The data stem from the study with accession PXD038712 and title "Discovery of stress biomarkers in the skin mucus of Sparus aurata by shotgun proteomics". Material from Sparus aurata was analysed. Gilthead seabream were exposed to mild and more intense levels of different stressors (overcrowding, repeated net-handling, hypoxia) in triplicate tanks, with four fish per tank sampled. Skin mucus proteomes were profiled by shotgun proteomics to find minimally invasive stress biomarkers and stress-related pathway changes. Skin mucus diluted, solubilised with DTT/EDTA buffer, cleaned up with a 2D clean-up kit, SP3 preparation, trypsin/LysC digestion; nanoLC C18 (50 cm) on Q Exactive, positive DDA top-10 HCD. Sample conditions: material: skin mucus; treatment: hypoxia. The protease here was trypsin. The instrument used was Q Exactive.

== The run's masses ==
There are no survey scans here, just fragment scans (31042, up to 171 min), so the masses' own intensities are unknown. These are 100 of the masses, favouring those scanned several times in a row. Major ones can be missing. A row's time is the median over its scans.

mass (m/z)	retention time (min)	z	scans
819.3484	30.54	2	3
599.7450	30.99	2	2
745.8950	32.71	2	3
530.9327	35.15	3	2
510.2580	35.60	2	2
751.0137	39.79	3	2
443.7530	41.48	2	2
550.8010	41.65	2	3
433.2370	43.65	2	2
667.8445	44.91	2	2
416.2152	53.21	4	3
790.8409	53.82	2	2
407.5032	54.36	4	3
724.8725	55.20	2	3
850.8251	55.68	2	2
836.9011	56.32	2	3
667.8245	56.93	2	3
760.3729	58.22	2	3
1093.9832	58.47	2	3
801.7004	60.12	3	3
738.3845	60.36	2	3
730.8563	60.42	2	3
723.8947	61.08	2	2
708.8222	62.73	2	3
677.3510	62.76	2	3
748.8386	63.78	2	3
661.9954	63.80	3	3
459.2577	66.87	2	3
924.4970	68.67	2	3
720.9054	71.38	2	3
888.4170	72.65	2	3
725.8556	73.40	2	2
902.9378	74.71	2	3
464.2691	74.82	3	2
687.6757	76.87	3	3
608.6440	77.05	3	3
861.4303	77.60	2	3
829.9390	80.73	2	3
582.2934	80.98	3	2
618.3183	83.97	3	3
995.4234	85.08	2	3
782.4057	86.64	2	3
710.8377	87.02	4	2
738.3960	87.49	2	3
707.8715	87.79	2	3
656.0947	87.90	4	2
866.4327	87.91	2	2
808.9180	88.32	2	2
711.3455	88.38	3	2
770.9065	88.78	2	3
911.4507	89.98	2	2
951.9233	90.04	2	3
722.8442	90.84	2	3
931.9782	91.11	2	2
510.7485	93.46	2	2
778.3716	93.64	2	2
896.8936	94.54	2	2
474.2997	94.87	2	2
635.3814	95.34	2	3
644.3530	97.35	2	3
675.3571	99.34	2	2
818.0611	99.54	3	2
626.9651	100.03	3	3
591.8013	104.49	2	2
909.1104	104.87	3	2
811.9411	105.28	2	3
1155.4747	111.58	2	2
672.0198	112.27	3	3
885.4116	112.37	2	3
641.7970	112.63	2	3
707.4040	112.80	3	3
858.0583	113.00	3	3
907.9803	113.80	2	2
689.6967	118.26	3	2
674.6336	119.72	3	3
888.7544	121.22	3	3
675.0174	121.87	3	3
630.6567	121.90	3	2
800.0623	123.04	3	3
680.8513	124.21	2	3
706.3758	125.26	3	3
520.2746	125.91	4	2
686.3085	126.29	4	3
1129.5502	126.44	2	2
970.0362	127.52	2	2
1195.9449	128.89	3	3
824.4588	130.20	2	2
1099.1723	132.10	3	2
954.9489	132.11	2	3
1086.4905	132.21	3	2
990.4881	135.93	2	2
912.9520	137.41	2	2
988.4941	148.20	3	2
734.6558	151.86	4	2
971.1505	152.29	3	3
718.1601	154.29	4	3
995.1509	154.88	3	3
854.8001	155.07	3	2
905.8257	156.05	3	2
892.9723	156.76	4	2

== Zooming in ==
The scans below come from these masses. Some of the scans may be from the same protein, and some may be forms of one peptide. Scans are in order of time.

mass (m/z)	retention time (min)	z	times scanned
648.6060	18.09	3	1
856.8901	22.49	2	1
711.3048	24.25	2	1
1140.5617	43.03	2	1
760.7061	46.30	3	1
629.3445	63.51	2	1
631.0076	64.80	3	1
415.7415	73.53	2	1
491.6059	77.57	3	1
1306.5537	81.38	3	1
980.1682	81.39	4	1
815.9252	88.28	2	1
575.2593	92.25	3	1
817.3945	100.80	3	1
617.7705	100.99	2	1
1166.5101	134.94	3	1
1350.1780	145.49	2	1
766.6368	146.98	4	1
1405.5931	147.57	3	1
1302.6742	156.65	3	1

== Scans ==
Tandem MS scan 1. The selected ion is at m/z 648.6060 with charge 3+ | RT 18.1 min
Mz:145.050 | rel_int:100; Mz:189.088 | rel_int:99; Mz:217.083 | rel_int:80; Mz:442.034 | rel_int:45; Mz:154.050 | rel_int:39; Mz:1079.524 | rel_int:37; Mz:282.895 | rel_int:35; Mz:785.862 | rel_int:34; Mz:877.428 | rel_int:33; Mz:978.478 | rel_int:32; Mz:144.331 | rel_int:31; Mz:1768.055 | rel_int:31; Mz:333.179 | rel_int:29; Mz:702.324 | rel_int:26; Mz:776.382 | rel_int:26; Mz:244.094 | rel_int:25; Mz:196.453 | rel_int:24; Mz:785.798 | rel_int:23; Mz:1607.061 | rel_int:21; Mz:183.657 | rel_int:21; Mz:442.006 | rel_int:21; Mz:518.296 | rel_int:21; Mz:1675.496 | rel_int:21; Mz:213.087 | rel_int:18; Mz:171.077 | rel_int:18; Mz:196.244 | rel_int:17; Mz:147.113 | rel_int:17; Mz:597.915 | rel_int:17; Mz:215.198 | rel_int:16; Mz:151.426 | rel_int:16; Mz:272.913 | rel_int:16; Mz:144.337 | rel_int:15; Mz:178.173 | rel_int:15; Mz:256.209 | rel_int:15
Labelled peaks: a2 (189.088); b2 (217.083); y10 (1079.524); y8 (877.428); y9 (978.478); y3 (333.179); y7 (776.382); y5 (518.296); y1 (147.113)
Putative peptide: SENEEM(ox)ETTTEEGKGEK - 99%
From: Heat shock protein 4b (HSPA4, A0A671WZR4)

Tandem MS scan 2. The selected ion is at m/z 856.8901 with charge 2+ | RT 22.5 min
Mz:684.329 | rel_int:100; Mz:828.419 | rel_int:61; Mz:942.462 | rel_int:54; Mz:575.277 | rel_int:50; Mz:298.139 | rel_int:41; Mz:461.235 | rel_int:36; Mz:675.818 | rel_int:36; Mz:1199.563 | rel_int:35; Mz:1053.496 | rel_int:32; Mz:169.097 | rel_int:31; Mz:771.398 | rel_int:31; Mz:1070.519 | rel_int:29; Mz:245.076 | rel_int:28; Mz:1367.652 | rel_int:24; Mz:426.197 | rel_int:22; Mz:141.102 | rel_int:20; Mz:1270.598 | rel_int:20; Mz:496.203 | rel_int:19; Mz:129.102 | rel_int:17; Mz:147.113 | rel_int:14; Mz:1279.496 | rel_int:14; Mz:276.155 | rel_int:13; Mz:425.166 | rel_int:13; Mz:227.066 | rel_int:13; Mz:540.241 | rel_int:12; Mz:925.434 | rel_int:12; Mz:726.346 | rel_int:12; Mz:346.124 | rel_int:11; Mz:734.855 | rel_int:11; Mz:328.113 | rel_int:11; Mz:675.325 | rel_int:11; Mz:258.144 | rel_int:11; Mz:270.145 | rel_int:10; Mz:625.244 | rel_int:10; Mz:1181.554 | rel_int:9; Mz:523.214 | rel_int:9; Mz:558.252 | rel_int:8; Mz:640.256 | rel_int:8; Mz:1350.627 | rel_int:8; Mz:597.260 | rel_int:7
Labelled peaks: y13++ (684.329); y8 (828.419); y9 (942.462); y5 (575.277); internal-PAE (298.139); y4 (461.235); y13-NH3++ (675.818); y11 (1199.563); y10-NH3 (1053.496); internal-PA (169.097); y7 (771.398); y10 (1070.519); b2 (245.076); y13 (1367.652); internal-PAEQ (426.197); internal-PA-CO (141.102); y12 (1270.598); b5-H2O (496.203); y1-H2O (129.102); y1 (147.113); y2 (276.155); b4-H2O (425.166); b2-H2O (227.066); internal-PAEQN (540.241); y9-NH3 (925.434); y14-NH3++ (726.346); b3 (346.124); y14++ (734.855); b3-H2O (328.113); y13-H2O++ (675.325); y2-H2O (258.144); internal-TPA (270.145); b6-H2O (625.244); y11-H2O (1181.554); y5-NH3 (558.252); y13-NH3 (1350.627); internal-PAEQNG (597.260)
Putative peptide: EDTPAEQNGPVNGQEK - 99%
From: Heat shock protein 4b (HSPA4, A0A671WZR4)

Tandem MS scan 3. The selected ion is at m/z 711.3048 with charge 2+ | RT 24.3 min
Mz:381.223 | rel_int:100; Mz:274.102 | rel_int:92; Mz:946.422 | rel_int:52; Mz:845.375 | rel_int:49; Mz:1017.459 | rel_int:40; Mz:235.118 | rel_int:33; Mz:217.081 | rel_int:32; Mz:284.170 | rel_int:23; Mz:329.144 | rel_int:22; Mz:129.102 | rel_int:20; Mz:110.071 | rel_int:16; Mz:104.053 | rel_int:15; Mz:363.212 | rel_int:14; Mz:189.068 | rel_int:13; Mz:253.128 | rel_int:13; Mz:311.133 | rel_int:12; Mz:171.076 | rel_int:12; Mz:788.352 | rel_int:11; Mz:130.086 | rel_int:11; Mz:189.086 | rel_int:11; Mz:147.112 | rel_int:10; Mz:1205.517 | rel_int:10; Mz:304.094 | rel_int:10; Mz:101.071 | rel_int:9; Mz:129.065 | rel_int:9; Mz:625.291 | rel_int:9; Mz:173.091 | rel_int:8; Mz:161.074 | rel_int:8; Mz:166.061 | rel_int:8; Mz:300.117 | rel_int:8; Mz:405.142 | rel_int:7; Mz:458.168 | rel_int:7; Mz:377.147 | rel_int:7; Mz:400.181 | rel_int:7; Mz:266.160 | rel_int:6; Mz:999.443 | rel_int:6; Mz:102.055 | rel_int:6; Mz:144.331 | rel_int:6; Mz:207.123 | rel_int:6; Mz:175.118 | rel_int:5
Labelled peaks: y3 (381.223); b3 (274.102); y8 (946.422); y7 (845.375); y9 (1017.459); internal-PH (235.118); b2 (217.081); y2 (284.170); y1-H2O (129.102); imm H (110.071); imm M (104.053); y3-H2O (363.212); internal-GM (189.068); y6 (788.352); y1-NH3 (130.086); a2 (189.086); y1 (147.112); y11 (1205.517); internal-DGM (304.094); y5 (625.291); internal-AT (173.091); internal-GM-CO (161.074); b4 (405.142); b5-H2O (458.168); a4 (377.147); y2-H2O (266.160); y9-H2O (999.443); imm E (102.055); internal-PH-CO (207.123)
Putative peptide: TDGMATGYEDPHK - 99%
From: Heterogeneous nuclear ribonucleoprotein L (HNRNPL, A0A671URG9)

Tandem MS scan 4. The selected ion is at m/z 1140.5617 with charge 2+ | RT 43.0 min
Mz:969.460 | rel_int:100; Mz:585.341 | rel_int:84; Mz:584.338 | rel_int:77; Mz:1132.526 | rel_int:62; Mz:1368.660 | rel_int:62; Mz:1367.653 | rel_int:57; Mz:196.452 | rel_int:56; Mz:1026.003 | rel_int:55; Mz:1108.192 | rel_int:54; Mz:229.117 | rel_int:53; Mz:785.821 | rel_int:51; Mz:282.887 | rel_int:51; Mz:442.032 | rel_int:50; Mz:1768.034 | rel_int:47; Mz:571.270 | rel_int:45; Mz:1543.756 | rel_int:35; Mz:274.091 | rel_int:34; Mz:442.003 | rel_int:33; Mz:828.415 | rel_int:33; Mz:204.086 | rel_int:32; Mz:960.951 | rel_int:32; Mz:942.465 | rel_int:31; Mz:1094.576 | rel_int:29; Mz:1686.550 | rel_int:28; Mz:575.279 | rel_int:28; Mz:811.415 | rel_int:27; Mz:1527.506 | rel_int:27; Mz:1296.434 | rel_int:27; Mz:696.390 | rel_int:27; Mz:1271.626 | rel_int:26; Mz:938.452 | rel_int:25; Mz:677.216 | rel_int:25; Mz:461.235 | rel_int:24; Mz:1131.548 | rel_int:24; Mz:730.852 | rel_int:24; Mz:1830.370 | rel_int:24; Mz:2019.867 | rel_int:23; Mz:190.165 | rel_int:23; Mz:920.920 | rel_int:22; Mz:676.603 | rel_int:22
Labelled peaks: y18++ (969.460); y13 iso1 (1368.660); y13 (1367.653); y19++ (1026.003); b2 (229.117); internal-PKEDT (571.270); y8 (828.415); y18-NH3++ (960.951); y9 (942.465); y5 (575.279); b7 (811.415); b6 (696.390); b18++ (938.452); y4 (461.235); precursor-NH3++ (1131.548); y17++ (920.920)
Putative peptide: VELPKEDTPAEQNGPVNGQEK selected as M+1 - 99%
From: Heat shock protein 4b (HSPA4, A0A671WZR4)

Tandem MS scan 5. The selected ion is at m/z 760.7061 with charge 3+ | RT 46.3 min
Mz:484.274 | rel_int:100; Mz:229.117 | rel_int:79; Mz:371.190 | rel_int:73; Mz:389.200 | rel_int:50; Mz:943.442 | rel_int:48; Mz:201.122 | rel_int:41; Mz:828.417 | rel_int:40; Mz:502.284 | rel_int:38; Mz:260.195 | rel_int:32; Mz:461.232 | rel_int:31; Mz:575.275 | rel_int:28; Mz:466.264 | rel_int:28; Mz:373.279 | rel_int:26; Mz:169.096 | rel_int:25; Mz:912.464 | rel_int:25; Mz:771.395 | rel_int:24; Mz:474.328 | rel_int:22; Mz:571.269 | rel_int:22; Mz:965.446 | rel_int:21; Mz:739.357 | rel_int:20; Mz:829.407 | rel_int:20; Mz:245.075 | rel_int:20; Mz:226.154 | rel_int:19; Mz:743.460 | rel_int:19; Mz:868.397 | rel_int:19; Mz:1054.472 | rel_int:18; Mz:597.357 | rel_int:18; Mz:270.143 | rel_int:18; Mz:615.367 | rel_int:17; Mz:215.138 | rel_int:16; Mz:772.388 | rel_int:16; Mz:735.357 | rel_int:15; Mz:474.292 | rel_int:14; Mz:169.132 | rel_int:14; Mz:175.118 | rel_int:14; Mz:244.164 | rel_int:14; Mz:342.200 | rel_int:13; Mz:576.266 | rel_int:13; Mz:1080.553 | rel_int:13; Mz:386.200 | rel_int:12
Relative to scan 2, the neutral mass is about 567.33 Da heavier. The peaks in common include scan 2's y4, y5, y7 and y8.
Labelled peaks: b2 (229.117); y9 (943.442); a2 (201.122); y8 (828.417); y4 (461.232); y5 (575.275); b8 (912.464); y7 (771.395); internal-PKEDT (571.269); y10-NH3 (1054.472); internal-TPA (270.143); b3 (342.200); b10 (1080.553); y7++ (386.200)
Putative peptide: VELPKEDTPAEQN(deam)GPVNGQEK - 98%
From: Heat shock protein 4b (HSPA4, A0A671WZR4)

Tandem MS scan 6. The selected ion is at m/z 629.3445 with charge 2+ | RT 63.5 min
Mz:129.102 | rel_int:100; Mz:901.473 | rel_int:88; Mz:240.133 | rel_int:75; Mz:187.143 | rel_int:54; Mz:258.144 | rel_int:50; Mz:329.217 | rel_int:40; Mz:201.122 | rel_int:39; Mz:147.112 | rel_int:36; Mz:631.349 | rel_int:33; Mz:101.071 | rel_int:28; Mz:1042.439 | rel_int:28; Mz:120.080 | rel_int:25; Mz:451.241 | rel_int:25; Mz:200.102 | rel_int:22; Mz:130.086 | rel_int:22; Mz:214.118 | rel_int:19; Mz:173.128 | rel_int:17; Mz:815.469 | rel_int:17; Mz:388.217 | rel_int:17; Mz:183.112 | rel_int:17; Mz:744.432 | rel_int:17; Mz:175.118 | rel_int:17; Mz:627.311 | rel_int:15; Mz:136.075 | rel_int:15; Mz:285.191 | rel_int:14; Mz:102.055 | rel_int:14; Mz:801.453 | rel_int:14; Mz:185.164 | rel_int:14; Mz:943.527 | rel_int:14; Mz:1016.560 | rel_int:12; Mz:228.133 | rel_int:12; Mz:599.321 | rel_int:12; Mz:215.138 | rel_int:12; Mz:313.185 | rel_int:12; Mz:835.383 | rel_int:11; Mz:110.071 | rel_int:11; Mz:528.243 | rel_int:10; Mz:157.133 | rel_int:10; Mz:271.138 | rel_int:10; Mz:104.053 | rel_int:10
Labelled peaks: y1-H2O (129.102); y8 (901.473); b3-H2O (240.133); b3 (258.144); b2 (201.122); y1 (147.112); imm Q (101.071); imm F (120.080); y8++ (451.241); y1-NH3 (130.086); a2 (173.128); b2-H2O (183.112); internal-PGPEFV (627.311); imm E (102.055); internal-PGPEF (528.243)
Putative peptide: VTGVPGPEFVQK - 90%
From: mitogen-activated protein kinase (mapk13, A0A671W2E9)
Another precursor seems to contribute: VGGVQALGGTGALR [z=2] - y1 (175.118); b3 (214.118); b4 (313.185); y7 (631.349); y8 (744.432); y9 (815.469); y10 (943.527)

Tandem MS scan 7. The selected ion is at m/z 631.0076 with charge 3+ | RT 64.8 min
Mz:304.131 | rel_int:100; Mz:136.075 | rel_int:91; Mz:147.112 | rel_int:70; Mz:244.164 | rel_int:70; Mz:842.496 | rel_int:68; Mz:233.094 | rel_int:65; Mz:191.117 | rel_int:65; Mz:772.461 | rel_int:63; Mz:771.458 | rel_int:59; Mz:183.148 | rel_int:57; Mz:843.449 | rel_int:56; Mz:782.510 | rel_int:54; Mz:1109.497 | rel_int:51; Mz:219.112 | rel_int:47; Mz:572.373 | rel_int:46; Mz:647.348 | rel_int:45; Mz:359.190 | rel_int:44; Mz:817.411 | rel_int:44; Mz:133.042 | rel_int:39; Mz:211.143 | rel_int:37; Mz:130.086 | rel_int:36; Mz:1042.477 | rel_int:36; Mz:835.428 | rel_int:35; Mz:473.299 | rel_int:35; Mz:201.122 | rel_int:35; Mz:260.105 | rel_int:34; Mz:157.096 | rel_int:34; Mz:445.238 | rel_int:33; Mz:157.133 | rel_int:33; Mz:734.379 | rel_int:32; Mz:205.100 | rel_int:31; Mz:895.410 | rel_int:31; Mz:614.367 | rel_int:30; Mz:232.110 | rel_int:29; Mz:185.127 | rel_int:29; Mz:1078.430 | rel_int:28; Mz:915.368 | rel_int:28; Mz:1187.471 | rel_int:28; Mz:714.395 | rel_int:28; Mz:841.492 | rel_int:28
Labelled peaks: y1 (147.112); y2 (244.164); y7 (782.510); b9 (1109.497); y5 (572.373); b5 (647.348); b7-H2O (817.411); imm C(cam) (133.042); y1-NH3 (130.086); b7 (835.428); b6 (734.379)
Putative peptide: TRELFSTC(cam)NPIVTKPK - 99%
From: Heat shock protein 4b (HSPA4, A0A671WZR4)

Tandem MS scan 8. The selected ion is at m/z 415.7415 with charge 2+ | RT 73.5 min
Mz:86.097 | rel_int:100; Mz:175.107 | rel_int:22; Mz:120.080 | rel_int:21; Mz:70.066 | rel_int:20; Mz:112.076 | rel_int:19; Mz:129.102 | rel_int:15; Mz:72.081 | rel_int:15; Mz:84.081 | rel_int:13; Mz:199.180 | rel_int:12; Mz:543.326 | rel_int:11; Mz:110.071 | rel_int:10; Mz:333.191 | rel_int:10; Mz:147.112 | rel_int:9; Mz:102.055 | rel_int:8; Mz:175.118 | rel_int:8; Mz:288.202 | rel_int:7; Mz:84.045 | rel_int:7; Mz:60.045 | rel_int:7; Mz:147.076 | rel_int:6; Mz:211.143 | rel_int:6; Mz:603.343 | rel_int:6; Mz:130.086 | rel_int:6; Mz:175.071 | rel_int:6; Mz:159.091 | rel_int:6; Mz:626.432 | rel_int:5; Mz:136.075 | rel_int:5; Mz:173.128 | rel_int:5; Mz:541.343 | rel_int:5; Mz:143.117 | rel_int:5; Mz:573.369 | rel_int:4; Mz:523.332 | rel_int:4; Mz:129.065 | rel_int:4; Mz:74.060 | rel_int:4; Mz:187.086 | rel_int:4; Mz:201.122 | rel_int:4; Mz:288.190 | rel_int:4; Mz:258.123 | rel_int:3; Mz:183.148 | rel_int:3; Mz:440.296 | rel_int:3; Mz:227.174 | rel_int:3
Labelled peaks: imm L/I (86.097); imm P (70.066); y1-H2O (129.102); imm K-NH3 (84.081); y4 (543.326); y2 (333.191); y1 (147.112); a1 (60.045); a2 (147.076); internal-LP (211.143); y1-NH3 (130.086); b2 (175.071); imm W (159.091); internal-SL-CO (173.128); internal-SL (201.122); internal-LP-CO (183.148)
Putative peptide: SSLPLWK - 98%
From: Inositol polyphosphate-5-phosphatase F (INPP5F, A0A671Y1V9)

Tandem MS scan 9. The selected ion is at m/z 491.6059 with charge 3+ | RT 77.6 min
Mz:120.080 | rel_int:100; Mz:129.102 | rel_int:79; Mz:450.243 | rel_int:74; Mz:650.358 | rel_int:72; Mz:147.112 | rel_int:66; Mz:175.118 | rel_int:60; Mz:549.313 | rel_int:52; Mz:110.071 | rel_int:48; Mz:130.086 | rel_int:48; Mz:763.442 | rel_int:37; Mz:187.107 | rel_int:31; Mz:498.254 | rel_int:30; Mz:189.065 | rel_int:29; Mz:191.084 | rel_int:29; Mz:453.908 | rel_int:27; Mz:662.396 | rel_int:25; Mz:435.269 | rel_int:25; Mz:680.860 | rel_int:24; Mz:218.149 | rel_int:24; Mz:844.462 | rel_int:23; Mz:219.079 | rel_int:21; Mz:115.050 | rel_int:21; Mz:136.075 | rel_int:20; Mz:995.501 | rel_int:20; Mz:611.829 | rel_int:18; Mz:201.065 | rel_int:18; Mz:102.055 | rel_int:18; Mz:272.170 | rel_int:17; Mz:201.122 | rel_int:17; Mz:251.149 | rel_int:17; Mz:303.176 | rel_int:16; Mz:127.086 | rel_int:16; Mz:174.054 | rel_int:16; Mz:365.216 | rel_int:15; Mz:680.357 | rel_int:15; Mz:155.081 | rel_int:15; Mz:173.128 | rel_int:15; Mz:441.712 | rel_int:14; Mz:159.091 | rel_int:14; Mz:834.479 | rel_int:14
Labelled peaks: imm F (120.080); y1-H2O (129.102); y1 (147.112); imm H (110.071); y1-NH3 (130.086); b8++ (498.254); y11+++ (453.908); y11++ iso1 (680.860); y2 (218.149); b8 (995.501); y10++ (611.829); imm E (102.055); y2-NH3 (201.122); b2 (251.149); y3 (365.216); y11++ (680.357)
Putative peptide: LHRPFQSEIFAK - 99%
From: mitogen-activated protein kinase (mapk13, A0A671W2E9)

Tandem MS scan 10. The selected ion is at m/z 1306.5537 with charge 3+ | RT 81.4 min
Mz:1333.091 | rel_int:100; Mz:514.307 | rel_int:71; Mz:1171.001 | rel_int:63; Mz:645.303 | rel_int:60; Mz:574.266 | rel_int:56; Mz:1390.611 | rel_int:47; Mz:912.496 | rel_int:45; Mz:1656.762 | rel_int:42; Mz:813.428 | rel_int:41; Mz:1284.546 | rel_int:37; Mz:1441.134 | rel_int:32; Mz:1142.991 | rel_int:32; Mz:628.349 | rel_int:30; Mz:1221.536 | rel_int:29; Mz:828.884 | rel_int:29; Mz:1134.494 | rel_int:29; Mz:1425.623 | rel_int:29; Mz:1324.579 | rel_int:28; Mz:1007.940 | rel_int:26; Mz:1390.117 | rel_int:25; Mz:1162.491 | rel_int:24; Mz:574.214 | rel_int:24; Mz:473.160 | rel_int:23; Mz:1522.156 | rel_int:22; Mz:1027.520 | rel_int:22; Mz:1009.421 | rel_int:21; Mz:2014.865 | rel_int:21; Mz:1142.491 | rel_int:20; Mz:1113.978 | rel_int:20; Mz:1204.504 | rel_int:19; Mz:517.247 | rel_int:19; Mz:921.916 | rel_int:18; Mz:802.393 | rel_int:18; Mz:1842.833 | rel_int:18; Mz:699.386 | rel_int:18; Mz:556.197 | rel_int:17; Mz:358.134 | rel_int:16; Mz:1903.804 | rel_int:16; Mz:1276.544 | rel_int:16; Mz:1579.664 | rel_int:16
Labelled peaks: y27++ (1333.091); y4 (514.307); y24++ (1171.001); y28++ iso1 (1390.611); y8 (912.496); y16 (1656.762); y7 (813.428); y23++ iso1 (1142.991); y5 (628.349); y16++ (828.884); y27-NH3++ (1324.579); y20++ (1007.940); y28++ (1390.117); y24-NH3++ (1162.491); b4 (473.160); y30++ (1522.156); y9 (1027.520); y20 (2014.865); y23++ (1142.491); y22++ (1113.978); y18++ (921.916); y18 (1842.833); y6 (699.386); b5-H2O (556.197); b3 (358.134); y31++ (1579.664)
Putative peptide: NDQDTWDYTNPNLGGPDGDADGNGSNAEDVNANPNKR - 99%
From: Heterogeneous nuclear ribonucleoprotein L (HNRNPL, A0A671URG9)

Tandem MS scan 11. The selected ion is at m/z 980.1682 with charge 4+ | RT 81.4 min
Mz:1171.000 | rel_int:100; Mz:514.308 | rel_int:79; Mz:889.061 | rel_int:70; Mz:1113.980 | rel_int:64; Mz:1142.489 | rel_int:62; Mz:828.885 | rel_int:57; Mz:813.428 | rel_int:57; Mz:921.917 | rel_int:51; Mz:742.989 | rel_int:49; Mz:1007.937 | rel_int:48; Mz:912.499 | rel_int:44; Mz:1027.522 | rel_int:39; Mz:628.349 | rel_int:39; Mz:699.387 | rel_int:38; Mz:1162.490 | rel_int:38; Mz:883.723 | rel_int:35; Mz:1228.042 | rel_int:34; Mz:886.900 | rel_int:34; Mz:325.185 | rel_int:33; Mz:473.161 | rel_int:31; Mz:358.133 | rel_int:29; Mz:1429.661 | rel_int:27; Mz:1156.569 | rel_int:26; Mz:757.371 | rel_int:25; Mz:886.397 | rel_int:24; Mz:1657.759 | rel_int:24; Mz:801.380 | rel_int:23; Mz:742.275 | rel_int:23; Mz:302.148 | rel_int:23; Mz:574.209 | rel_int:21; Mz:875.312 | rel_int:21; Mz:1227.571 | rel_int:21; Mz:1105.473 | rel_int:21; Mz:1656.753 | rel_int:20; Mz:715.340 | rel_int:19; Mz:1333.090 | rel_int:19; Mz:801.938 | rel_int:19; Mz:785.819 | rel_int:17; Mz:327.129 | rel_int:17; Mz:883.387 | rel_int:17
The same neutral mass as scan 10, at another charge and at about the same time. Shared peaks include that scan's y16, y16++, y18++, y20++, y22++, y23++, y24++ and y27++.
Labelled peaks: y24++ (1171.000); y4 (514.308); y27+++ (889.061); y22++ (1113.980); y23++ (1142.489); y16++ (828.885); y7 (813.428); y18++ (921.917); y22+++ (742.989); y20++ (1007.937); y8 (912.499); y9 (1027.522); y5 (628.349); y6 (699.387); y24-NH3++ (1162.490); y17++ iso1 (886.900); internal-PNL (325.185); b4 (473.161); b3 (358.133); y10 (1156.569); y17++ (886.397); y16 iso1 (1657.759); b6-H2O (742.275); b5 (574.209); b7 (875.312); y22-NH3++ (1105.473); y16 (1656.753); y27++ (1333.090); internal-GGPD (327.129)
Putative peptide: NDQDTWDYTNPNLGGPDGDADGNGSNAEDVNANPNKR - 99%
From: Heterogeneous nuclear ribonucleoprotein L (HNRNPL, A0A671URG9)

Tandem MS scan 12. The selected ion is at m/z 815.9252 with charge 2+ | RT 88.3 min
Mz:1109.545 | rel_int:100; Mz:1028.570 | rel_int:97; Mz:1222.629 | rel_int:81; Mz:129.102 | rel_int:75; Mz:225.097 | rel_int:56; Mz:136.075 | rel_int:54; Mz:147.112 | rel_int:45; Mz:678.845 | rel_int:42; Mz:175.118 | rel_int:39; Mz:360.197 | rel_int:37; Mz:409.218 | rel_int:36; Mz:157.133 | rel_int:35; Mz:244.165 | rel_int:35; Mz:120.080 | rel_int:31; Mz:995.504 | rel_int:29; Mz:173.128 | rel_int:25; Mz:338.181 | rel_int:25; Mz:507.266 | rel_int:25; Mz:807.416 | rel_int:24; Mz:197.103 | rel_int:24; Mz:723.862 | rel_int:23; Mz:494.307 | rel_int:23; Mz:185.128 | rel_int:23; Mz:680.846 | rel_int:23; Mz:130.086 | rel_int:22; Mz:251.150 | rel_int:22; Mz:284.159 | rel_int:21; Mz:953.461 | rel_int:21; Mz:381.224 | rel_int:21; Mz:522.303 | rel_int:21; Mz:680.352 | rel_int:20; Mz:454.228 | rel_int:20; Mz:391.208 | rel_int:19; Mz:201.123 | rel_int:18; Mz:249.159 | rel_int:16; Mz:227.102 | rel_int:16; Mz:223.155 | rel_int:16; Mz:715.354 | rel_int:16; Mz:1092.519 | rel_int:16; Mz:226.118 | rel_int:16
Labelled peaks: y9 (1109.545); y10 (1222.629); internal-SH (225.097); y1 (175.118); y3 (360.197); b4 (409.218); a2 (157.133); a3 (244.165); imm F (120.080); y8 (995.504); internal-IS-CO (173.128); internal-ISH (338.181); y4 (507.266); precursor-NH3++ (807.416); internal-SH-CO (197.103); y12++ (723.862); a5 (494.307); b2 (185.128); internal-HL (251.150); a4 (381.224); b5 (522.303); y11++ (680.352); b4-H2O (391.208); internal-IS (201.123); internal-HL-CO (223.155); y12-NH3++ (715.354); y9-NH3 (1092.519)
Putative peptide: AISHLNNNFLFGQR - 99%
From: Heterogeneous nuclear ribonucleoprotein L (HNRNPL, A0A671URG9)

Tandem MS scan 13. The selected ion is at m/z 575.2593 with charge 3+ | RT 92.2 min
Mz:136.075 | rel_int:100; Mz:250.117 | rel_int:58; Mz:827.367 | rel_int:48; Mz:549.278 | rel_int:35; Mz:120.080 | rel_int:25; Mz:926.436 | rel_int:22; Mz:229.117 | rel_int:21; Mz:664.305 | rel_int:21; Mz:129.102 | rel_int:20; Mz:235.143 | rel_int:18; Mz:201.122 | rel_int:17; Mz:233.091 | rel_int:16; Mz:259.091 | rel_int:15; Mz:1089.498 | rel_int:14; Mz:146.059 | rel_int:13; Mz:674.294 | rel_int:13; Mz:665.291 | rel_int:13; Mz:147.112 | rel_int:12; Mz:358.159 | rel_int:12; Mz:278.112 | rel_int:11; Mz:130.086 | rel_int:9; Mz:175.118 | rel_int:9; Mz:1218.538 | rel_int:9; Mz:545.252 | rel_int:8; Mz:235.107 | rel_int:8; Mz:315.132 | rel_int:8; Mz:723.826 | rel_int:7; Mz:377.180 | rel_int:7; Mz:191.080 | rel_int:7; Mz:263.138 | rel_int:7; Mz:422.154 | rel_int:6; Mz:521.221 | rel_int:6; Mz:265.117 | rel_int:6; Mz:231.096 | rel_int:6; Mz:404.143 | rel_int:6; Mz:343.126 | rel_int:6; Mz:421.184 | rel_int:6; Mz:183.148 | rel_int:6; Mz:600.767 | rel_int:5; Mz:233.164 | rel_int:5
Labelled peaks: imm Y (136.075); a2 (250.117); y6 (827.367); y4 (549.278); y7 (926.436); internal-VE (229.117); y5 (664.305); y1-H2O (129.102); internal-YV-CO (235.143); internal-VE-CO (201.122); internal-EE (259.091); y8 (1089.498); y10++ (674.294); y10-H2O++ (665.291); y1 (147.112); internal-VEE (358.159); b2 (278.112); y1-NH3 (130.086); y9 (1218.538); y8++ (545.252); y11++ (723.826); b3 (377.180); internal-YV (263.138); internal-EEY (422.154); internal-YVEE (521.221); internal-EE-CO (231.096); internal-EEY-H2O (404.143); y9-H2O++ (600.767)
Putative peptide: NYVEEYVYDMRDK - 99%
From: Heat shock protein 4b (HSPA4, A0A671WZR4)

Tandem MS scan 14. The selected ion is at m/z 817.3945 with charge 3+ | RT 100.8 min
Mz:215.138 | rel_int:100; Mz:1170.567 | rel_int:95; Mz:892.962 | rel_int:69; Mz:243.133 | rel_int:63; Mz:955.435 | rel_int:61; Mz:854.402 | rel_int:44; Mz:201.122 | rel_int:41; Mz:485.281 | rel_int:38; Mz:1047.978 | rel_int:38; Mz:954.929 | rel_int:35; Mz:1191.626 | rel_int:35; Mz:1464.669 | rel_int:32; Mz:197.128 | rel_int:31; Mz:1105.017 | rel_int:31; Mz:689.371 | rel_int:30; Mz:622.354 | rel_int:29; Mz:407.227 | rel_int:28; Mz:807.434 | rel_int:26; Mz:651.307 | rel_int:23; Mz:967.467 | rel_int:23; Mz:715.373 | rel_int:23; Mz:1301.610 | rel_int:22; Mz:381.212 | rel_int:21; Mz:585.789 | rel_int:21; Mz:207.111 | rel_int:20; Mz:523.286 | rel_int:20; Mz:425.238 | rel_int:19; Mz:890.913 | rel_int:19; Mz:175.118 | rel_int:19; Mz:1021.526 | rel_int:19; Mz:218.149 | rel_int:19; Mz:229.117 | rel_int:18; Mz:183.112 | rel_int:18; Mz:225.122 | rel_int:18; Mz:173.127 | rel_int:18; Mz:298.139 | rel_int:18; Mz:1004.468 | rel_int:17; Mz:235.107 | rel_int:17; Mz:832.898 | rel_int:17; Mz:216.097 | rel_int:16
Labelled peaks: a2 (215.138); y10 (1170.567); b2 (243.133); y16++ iso1 (955.435); internal-LS (201.122); y4 (485.281); y18++ (1047.978); y16++ (954.929); y12 (1464.669); internal-PV (197.128); y11++ (651.307); y6 (715.373); y11 (1301.610); y10++ (585.789); b4-H2O (425.238); y1 (175.118); internal-VE (229.117); internal-LS-H2O (183.112); b2-H2O (225.122); internal-LS-CO (173.127); y17++ (1004.468); y14++ (832.898)
Putative peptide: ELLSVEDTVYMPDKDTEPVNR - 99%
From: DCC-interacting protein 13-beta (APPL2, A0A671YMC7)

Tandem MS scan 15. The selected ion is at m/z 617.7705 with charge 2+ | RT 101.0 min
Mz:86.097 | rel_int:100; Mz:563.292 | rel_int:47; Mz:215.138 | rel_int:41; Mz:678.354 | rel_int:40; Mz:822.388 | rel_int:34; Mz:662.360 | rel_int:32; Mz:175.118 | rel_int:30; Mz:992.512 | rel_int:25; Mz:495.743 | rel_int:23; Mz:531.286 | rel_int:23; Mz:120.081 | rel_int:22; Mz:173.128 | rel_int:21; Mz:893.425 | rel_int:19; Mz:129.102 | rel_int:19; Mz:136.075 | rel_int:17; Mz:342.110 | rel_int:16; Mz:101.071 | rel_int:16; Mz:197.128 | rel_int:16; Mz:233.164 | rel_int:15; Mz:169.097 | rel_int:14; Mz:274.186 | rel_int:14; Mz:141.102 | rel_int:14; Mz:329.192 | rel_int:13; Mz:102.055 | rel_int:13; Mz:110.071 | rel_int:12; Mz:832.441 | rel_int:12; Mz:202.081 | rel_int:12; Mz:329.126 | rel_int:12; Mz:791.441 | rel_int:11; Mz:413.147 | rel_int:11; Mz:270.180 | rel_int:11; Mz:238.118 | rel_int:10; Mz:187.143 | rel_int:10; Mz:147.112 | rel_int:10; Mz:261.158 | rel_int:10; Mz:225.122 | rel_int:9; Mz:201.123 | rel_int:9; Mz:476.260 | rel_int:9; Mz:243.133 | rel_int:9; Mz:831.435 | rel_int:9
Labelled peaks: y5 (563.292); y7 (822.388); y6 (662.360); y1 (175.118); y9++ (495.743); imm F (120.081); y8 (893.425); b3 (342.110); y3 (329.192); internal-PAC(cam) (329.126); b4 (413.147); y4 (476.260)
Putative peptide: C(pyrocam)TPAC(cam)VSFGPR - 75%
From: Heat shock protein 4b (HSPA4, A0A671WZR4), if the peptide is right

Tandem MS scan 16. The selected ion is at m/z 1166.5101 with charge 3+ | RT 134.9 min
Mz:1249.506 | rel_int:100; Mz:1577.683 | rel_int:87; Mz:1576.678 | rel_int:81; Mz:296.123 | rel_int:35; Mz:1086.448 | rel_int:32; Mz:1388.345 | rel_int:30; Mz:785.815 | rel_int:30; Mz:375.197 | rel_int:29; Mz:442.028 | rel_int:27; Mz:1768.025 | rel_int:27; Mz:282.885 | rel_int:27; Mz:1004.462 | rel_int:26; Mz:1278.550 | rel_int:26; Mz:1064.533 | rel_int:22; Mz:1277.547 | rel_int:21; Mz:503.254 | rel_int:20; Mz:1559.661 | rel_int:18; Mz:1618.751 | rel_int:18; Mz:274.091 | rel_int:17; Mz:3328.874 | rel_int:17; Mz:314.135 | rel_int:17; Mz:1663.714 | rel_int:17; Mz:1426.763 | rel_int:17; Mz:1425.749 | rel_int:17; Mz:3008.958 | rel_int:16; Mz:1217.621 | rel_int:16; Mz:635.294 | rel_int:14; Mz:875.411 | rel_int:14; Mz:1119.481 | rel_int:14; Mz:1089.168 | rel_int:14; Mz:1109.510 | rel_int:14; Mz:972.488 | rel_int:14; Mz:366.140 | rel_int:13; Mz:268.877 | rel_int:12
Labelled peaks: no assignments
Putative peptide: unassigned

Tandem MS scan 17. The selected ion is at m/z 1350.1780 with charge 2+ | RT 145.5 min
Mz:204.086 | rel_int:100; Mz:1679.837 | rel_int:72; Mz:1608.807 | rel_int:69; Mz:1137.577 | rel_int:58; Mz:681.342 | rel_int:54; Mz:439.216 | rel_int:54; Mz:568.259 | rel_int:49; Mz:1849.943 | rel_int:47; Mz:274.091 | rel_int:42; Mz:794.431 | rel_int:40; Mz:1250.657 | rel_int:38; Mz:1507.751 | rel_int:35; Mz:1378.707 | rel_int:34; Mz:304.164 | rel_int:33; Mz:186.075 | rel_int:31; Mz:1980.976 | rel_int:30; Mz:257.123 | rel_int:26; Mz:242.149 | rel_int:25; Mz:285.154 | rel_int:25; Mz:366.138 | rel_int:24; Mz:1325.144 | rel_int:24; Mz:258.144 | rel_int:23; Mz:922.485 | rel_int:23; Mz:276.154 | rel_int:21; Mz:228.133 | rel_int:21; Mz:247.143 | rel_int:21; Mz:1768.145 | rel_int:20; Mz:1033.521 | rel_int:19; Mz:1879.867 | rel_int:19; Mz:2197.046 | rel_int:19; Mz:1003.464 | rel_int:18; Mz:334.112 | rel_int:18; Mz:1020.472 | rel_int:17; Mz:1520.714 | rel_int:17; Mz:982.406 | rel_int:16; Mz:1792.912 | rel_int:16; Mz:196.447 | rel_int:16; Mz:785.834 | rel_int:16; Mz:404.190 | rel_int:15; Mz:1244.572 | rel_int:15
Labelled peaks: y14 (1679.837); y13 (1608.807); y9 (1137.577); y5 (681.342); y3 (439.216); y4 (568.259); y16 (1849.943); y6 (794.431); y10 (1250.657); y12 (1507.751); y11 (1378.707); b3 (304.164); y17 (1980.976); internal-QQ (257.123); internal-QL (242.149); y2-H2O (258.144); y7 (922.485); y2 (276.154); b2 (247.143); y8-NH3 (1033.521); y19 (2197.046); b10-NH3 (1003.464); b10 (1020.472); y15 (1792.912); internal-FGAQ (404.190)
Putative peptide: VFGAQSEMGLATEQLSQQLLEYEK - 90%
From: DCC-interacting protein 13-beta (APPL2, A0A671YMC7)

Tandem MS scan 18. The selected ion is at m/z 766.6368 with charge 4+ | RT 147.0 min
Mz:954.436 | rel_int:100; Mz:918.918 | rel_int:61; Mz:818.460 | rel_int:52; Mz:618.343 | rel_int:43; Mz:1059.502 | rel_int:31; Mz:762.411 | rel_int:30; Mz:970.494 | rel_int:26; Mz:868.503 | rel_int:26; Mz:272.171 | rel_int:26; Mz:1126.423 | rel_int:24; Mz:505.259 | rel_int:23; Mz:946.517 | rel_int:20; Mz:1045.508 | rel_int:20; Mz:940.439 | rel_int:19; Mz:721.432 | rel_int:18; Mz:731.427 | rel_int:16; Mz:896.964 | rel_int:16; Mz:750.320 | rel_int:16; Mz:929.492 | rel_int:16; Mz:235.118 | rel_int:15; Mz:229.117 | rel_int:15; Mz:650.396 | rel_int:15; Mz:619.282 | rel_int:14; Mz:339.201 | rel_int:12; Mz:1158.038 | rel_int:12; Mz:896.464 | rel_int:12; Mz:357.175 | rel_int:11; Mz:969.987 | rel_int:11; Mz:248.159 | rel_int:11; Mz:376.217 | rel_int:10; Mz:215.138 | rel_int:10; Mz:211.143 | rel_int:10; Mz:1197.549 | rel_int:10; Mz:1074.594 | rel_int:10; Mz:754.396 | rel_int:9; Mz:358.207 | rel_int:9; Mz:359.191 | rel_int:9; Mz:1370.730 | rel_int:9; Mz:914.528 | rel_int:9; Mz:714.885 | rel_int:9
Labelled peaks: b16++ (954.436); b15++ (918.918); y7 (818.460); y5 (618.343); b18++ (1059.502); b9 (1126.423); y4 (505.259); y8 (946.517); y6 (731.427); b6 (750.320); y8-NH3 (929.492); b5 (619.282); internal-PLQ (339.201); b20-H2O++ (1158.038); y2 (248.159); y3 (376.217); internal-PL (211.143); y3-H2O (358.207); y3-NH3 (359.191)
Putative peptide: GRFEEMC(cam)TDVLNRVEAPLQSLLEQTK - 90%
From: Heat shock protein 4b (HSPA4, A0A671WZR4)
Another precursor seems to contribute: DLQFGVEHGVDMVFASFIRK [z=3] - b2 (229.117); b3 (357.175); y5 (650.396); y6 (721.432); y7 (868.503); b11 (1197.549)

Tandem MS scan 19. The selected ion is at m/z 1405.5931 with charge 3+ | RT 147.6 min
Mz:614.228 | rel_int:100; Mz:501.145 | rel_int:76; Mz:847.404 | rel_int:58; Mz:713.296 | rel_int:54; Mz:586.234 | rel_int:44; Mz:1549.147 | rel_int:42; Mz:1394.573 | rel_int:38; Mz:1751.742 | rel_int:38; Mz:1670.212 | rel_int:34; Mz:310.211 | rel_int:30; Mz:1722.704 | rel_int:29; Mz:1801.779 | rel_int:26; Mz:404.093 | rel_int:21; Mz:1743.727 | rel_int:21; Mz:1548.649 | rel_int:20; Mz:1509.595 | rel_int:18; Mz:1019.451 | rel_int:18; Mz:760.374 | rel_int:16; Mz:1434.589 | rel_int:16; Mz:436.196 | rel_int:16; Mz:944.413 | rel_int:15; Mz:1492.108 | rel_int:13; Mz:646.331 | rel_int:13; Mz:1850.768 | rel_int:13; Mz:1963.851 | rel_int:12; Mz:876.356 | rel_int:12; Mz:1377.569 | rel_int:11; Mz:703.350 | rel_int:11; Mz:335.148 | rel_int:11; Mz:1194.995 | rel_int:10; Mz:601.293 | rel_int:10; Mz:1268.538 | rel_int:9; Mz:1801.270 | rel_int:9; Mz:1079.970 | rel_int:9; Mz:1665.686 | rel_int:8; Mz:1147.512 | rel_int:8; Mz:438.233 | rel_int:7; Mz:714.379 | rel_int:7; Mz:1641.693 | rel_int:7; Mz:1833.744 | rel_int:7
Labelled peaks: no assignments
Putative peptide: no peptide assigned

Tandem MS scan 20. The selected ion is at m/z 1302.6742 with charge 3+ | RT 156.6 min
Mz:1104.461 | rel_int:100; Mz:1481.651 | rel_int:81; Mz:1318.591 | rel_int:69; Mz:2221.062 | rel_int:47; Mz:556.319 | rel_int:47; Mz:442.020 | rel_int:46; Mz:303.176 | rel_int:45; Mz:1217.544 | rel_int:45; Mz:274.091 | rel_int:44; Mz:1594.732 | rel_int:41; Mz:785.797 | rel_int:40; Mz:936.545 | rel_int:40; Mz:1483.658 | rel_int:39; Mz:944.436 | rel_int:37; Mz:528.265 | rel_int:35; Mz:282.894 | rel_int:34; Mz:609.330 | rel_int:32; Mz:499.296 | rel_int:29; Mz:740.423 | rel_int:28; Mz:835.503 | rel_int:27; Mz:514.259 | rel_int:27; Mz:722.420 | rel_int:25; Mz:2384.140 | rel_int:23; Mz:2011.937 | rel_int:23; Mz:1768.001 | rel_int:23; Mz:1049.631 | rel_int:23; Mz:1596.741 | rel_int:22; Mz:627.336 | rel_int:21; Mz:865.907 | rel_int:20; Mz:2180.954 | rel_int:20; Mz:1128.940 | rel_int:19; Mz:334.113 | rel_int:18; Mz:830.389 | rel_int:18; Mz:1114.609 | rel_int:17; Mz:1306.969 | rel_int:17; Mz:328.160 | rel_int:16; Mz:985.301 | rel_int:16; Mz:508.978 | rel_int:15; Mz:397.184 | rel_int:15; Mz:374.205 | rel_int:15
Labelled peaks: y9 (1104.461); y12 (1481.651); y11 (1318.591); y19 (2221.062); y5 (556.319); y2 (303.176); y10 (1217.544); y13 (1594.732); b9-H2O (936.545); y8 (944.436); internal-PITTD (528.265); b6-H2O (609.330); y4 (499.296); b7 (740.423); b8-H2O (835.503); b5 (514.259); b7-H2O (722.420); y20 (2384.140); b10-H2O (1049.631); b6 (627.336); y7 (830.389); internal-VNN (328.160); b4-H2O (397.184); internal-PIY (374.205)
Putative peptide: SVNNVLLLTIMNPIYPITTDVLYTIC(cam)NNC(cam)GPVQR - 90%
From: Heterogeneous nuclear ribonucleoprotein L (HNRNPL, A0A671URG9)

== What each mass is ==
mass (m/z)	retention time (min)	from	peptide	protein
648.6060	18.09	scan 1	SENEEM(ox)ETTTEEGKGEK	HSPA4
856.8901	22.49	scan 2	EDTPAEQNGPVNGQEK	HSPA4
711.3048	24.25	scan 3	TDGMATGYEDPHK	HNRNPL
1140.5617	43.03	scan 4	VELPKEDTPAEQNGPVNGQEK selected as M+1	HSPA4
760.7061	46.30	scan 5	VELPKEDTPAEQN(deam)GPVNGQEK	HSPA4
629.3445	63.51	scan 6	VTGVPGPEFVQK	mapk13
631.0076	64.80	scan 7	TRELFSTC(cam)NPIVTKPK	HSPA4
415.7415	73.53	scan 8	SSLPLWK	INPP5F
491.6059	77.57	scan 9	LHRPFQSEIFAK	mapk13
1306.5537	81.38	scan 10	NDQDTWDYTNPNLGGPDGDADGNGSNAEDVNANPNKR	HNRNPL
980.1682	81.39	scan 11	NDQDTWDYTNPNLGGPDGDADGNGSNAEDVNANPNKR	HNRNPL
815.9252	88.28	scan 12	AISHLNNNFLFGQR	HNRNPL
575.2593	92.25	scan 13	NYVEEYVYDMRDK	HSPA4
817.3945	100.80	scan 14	ELLSVEDTVYMPDKDTEPVNR	APPL2
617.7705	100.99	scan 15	C(pyrocam)TPAC(cam)VSFGPR (uncertain)	HSPA4, if the peptide is right
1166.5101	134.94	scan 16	unknown	-
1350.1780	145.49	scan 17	VFGAQSEMGLATEQLSQQLLEYEK	APPL2
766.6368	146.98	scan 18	GRFEEMC(cam)TDVLNRVEAPLQSLLEQTK	HSPA4
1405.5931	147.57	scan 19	unknown	-
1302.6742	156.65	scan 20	SVNNVLLLTIMNPIYPITTDVLYTIC(cam)NNC(cam)GPVQR	HNRNPL

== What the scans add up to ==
- Scans 1, 2, 4, 5, 7, 13 and 18: 6 peptides of Heat shock protein 4b (HSPA4, A0A671WZR4). These scans cover residues 304-329, 551-567, 627-639, 780-795 and 798-818 of its 849 residues. Scan 15 may belong here too.
- Scans 3, 10, 11, 12 and 20: 4 peptides of Heterogeneous nuclear ribonucleoprotein L (HNRNPL, A0A671URG9). These scans cover residues 21-33, 126-159, 214-250 and 371-384 of its 552 residues.
- Scans 6 and 9: 2 peptides of mitogen-activated protein kinase (mapk13, A0A671W2E9). These scans cover residues 54-65 and 235-246 of its 363 residues.
- Scans 14 and 17: 2 peptides of DCC-interacting protein 13-beta (APPL2, A0A671YMC7). These scans cover residues 108-131 and 314-334 of its 723 residues.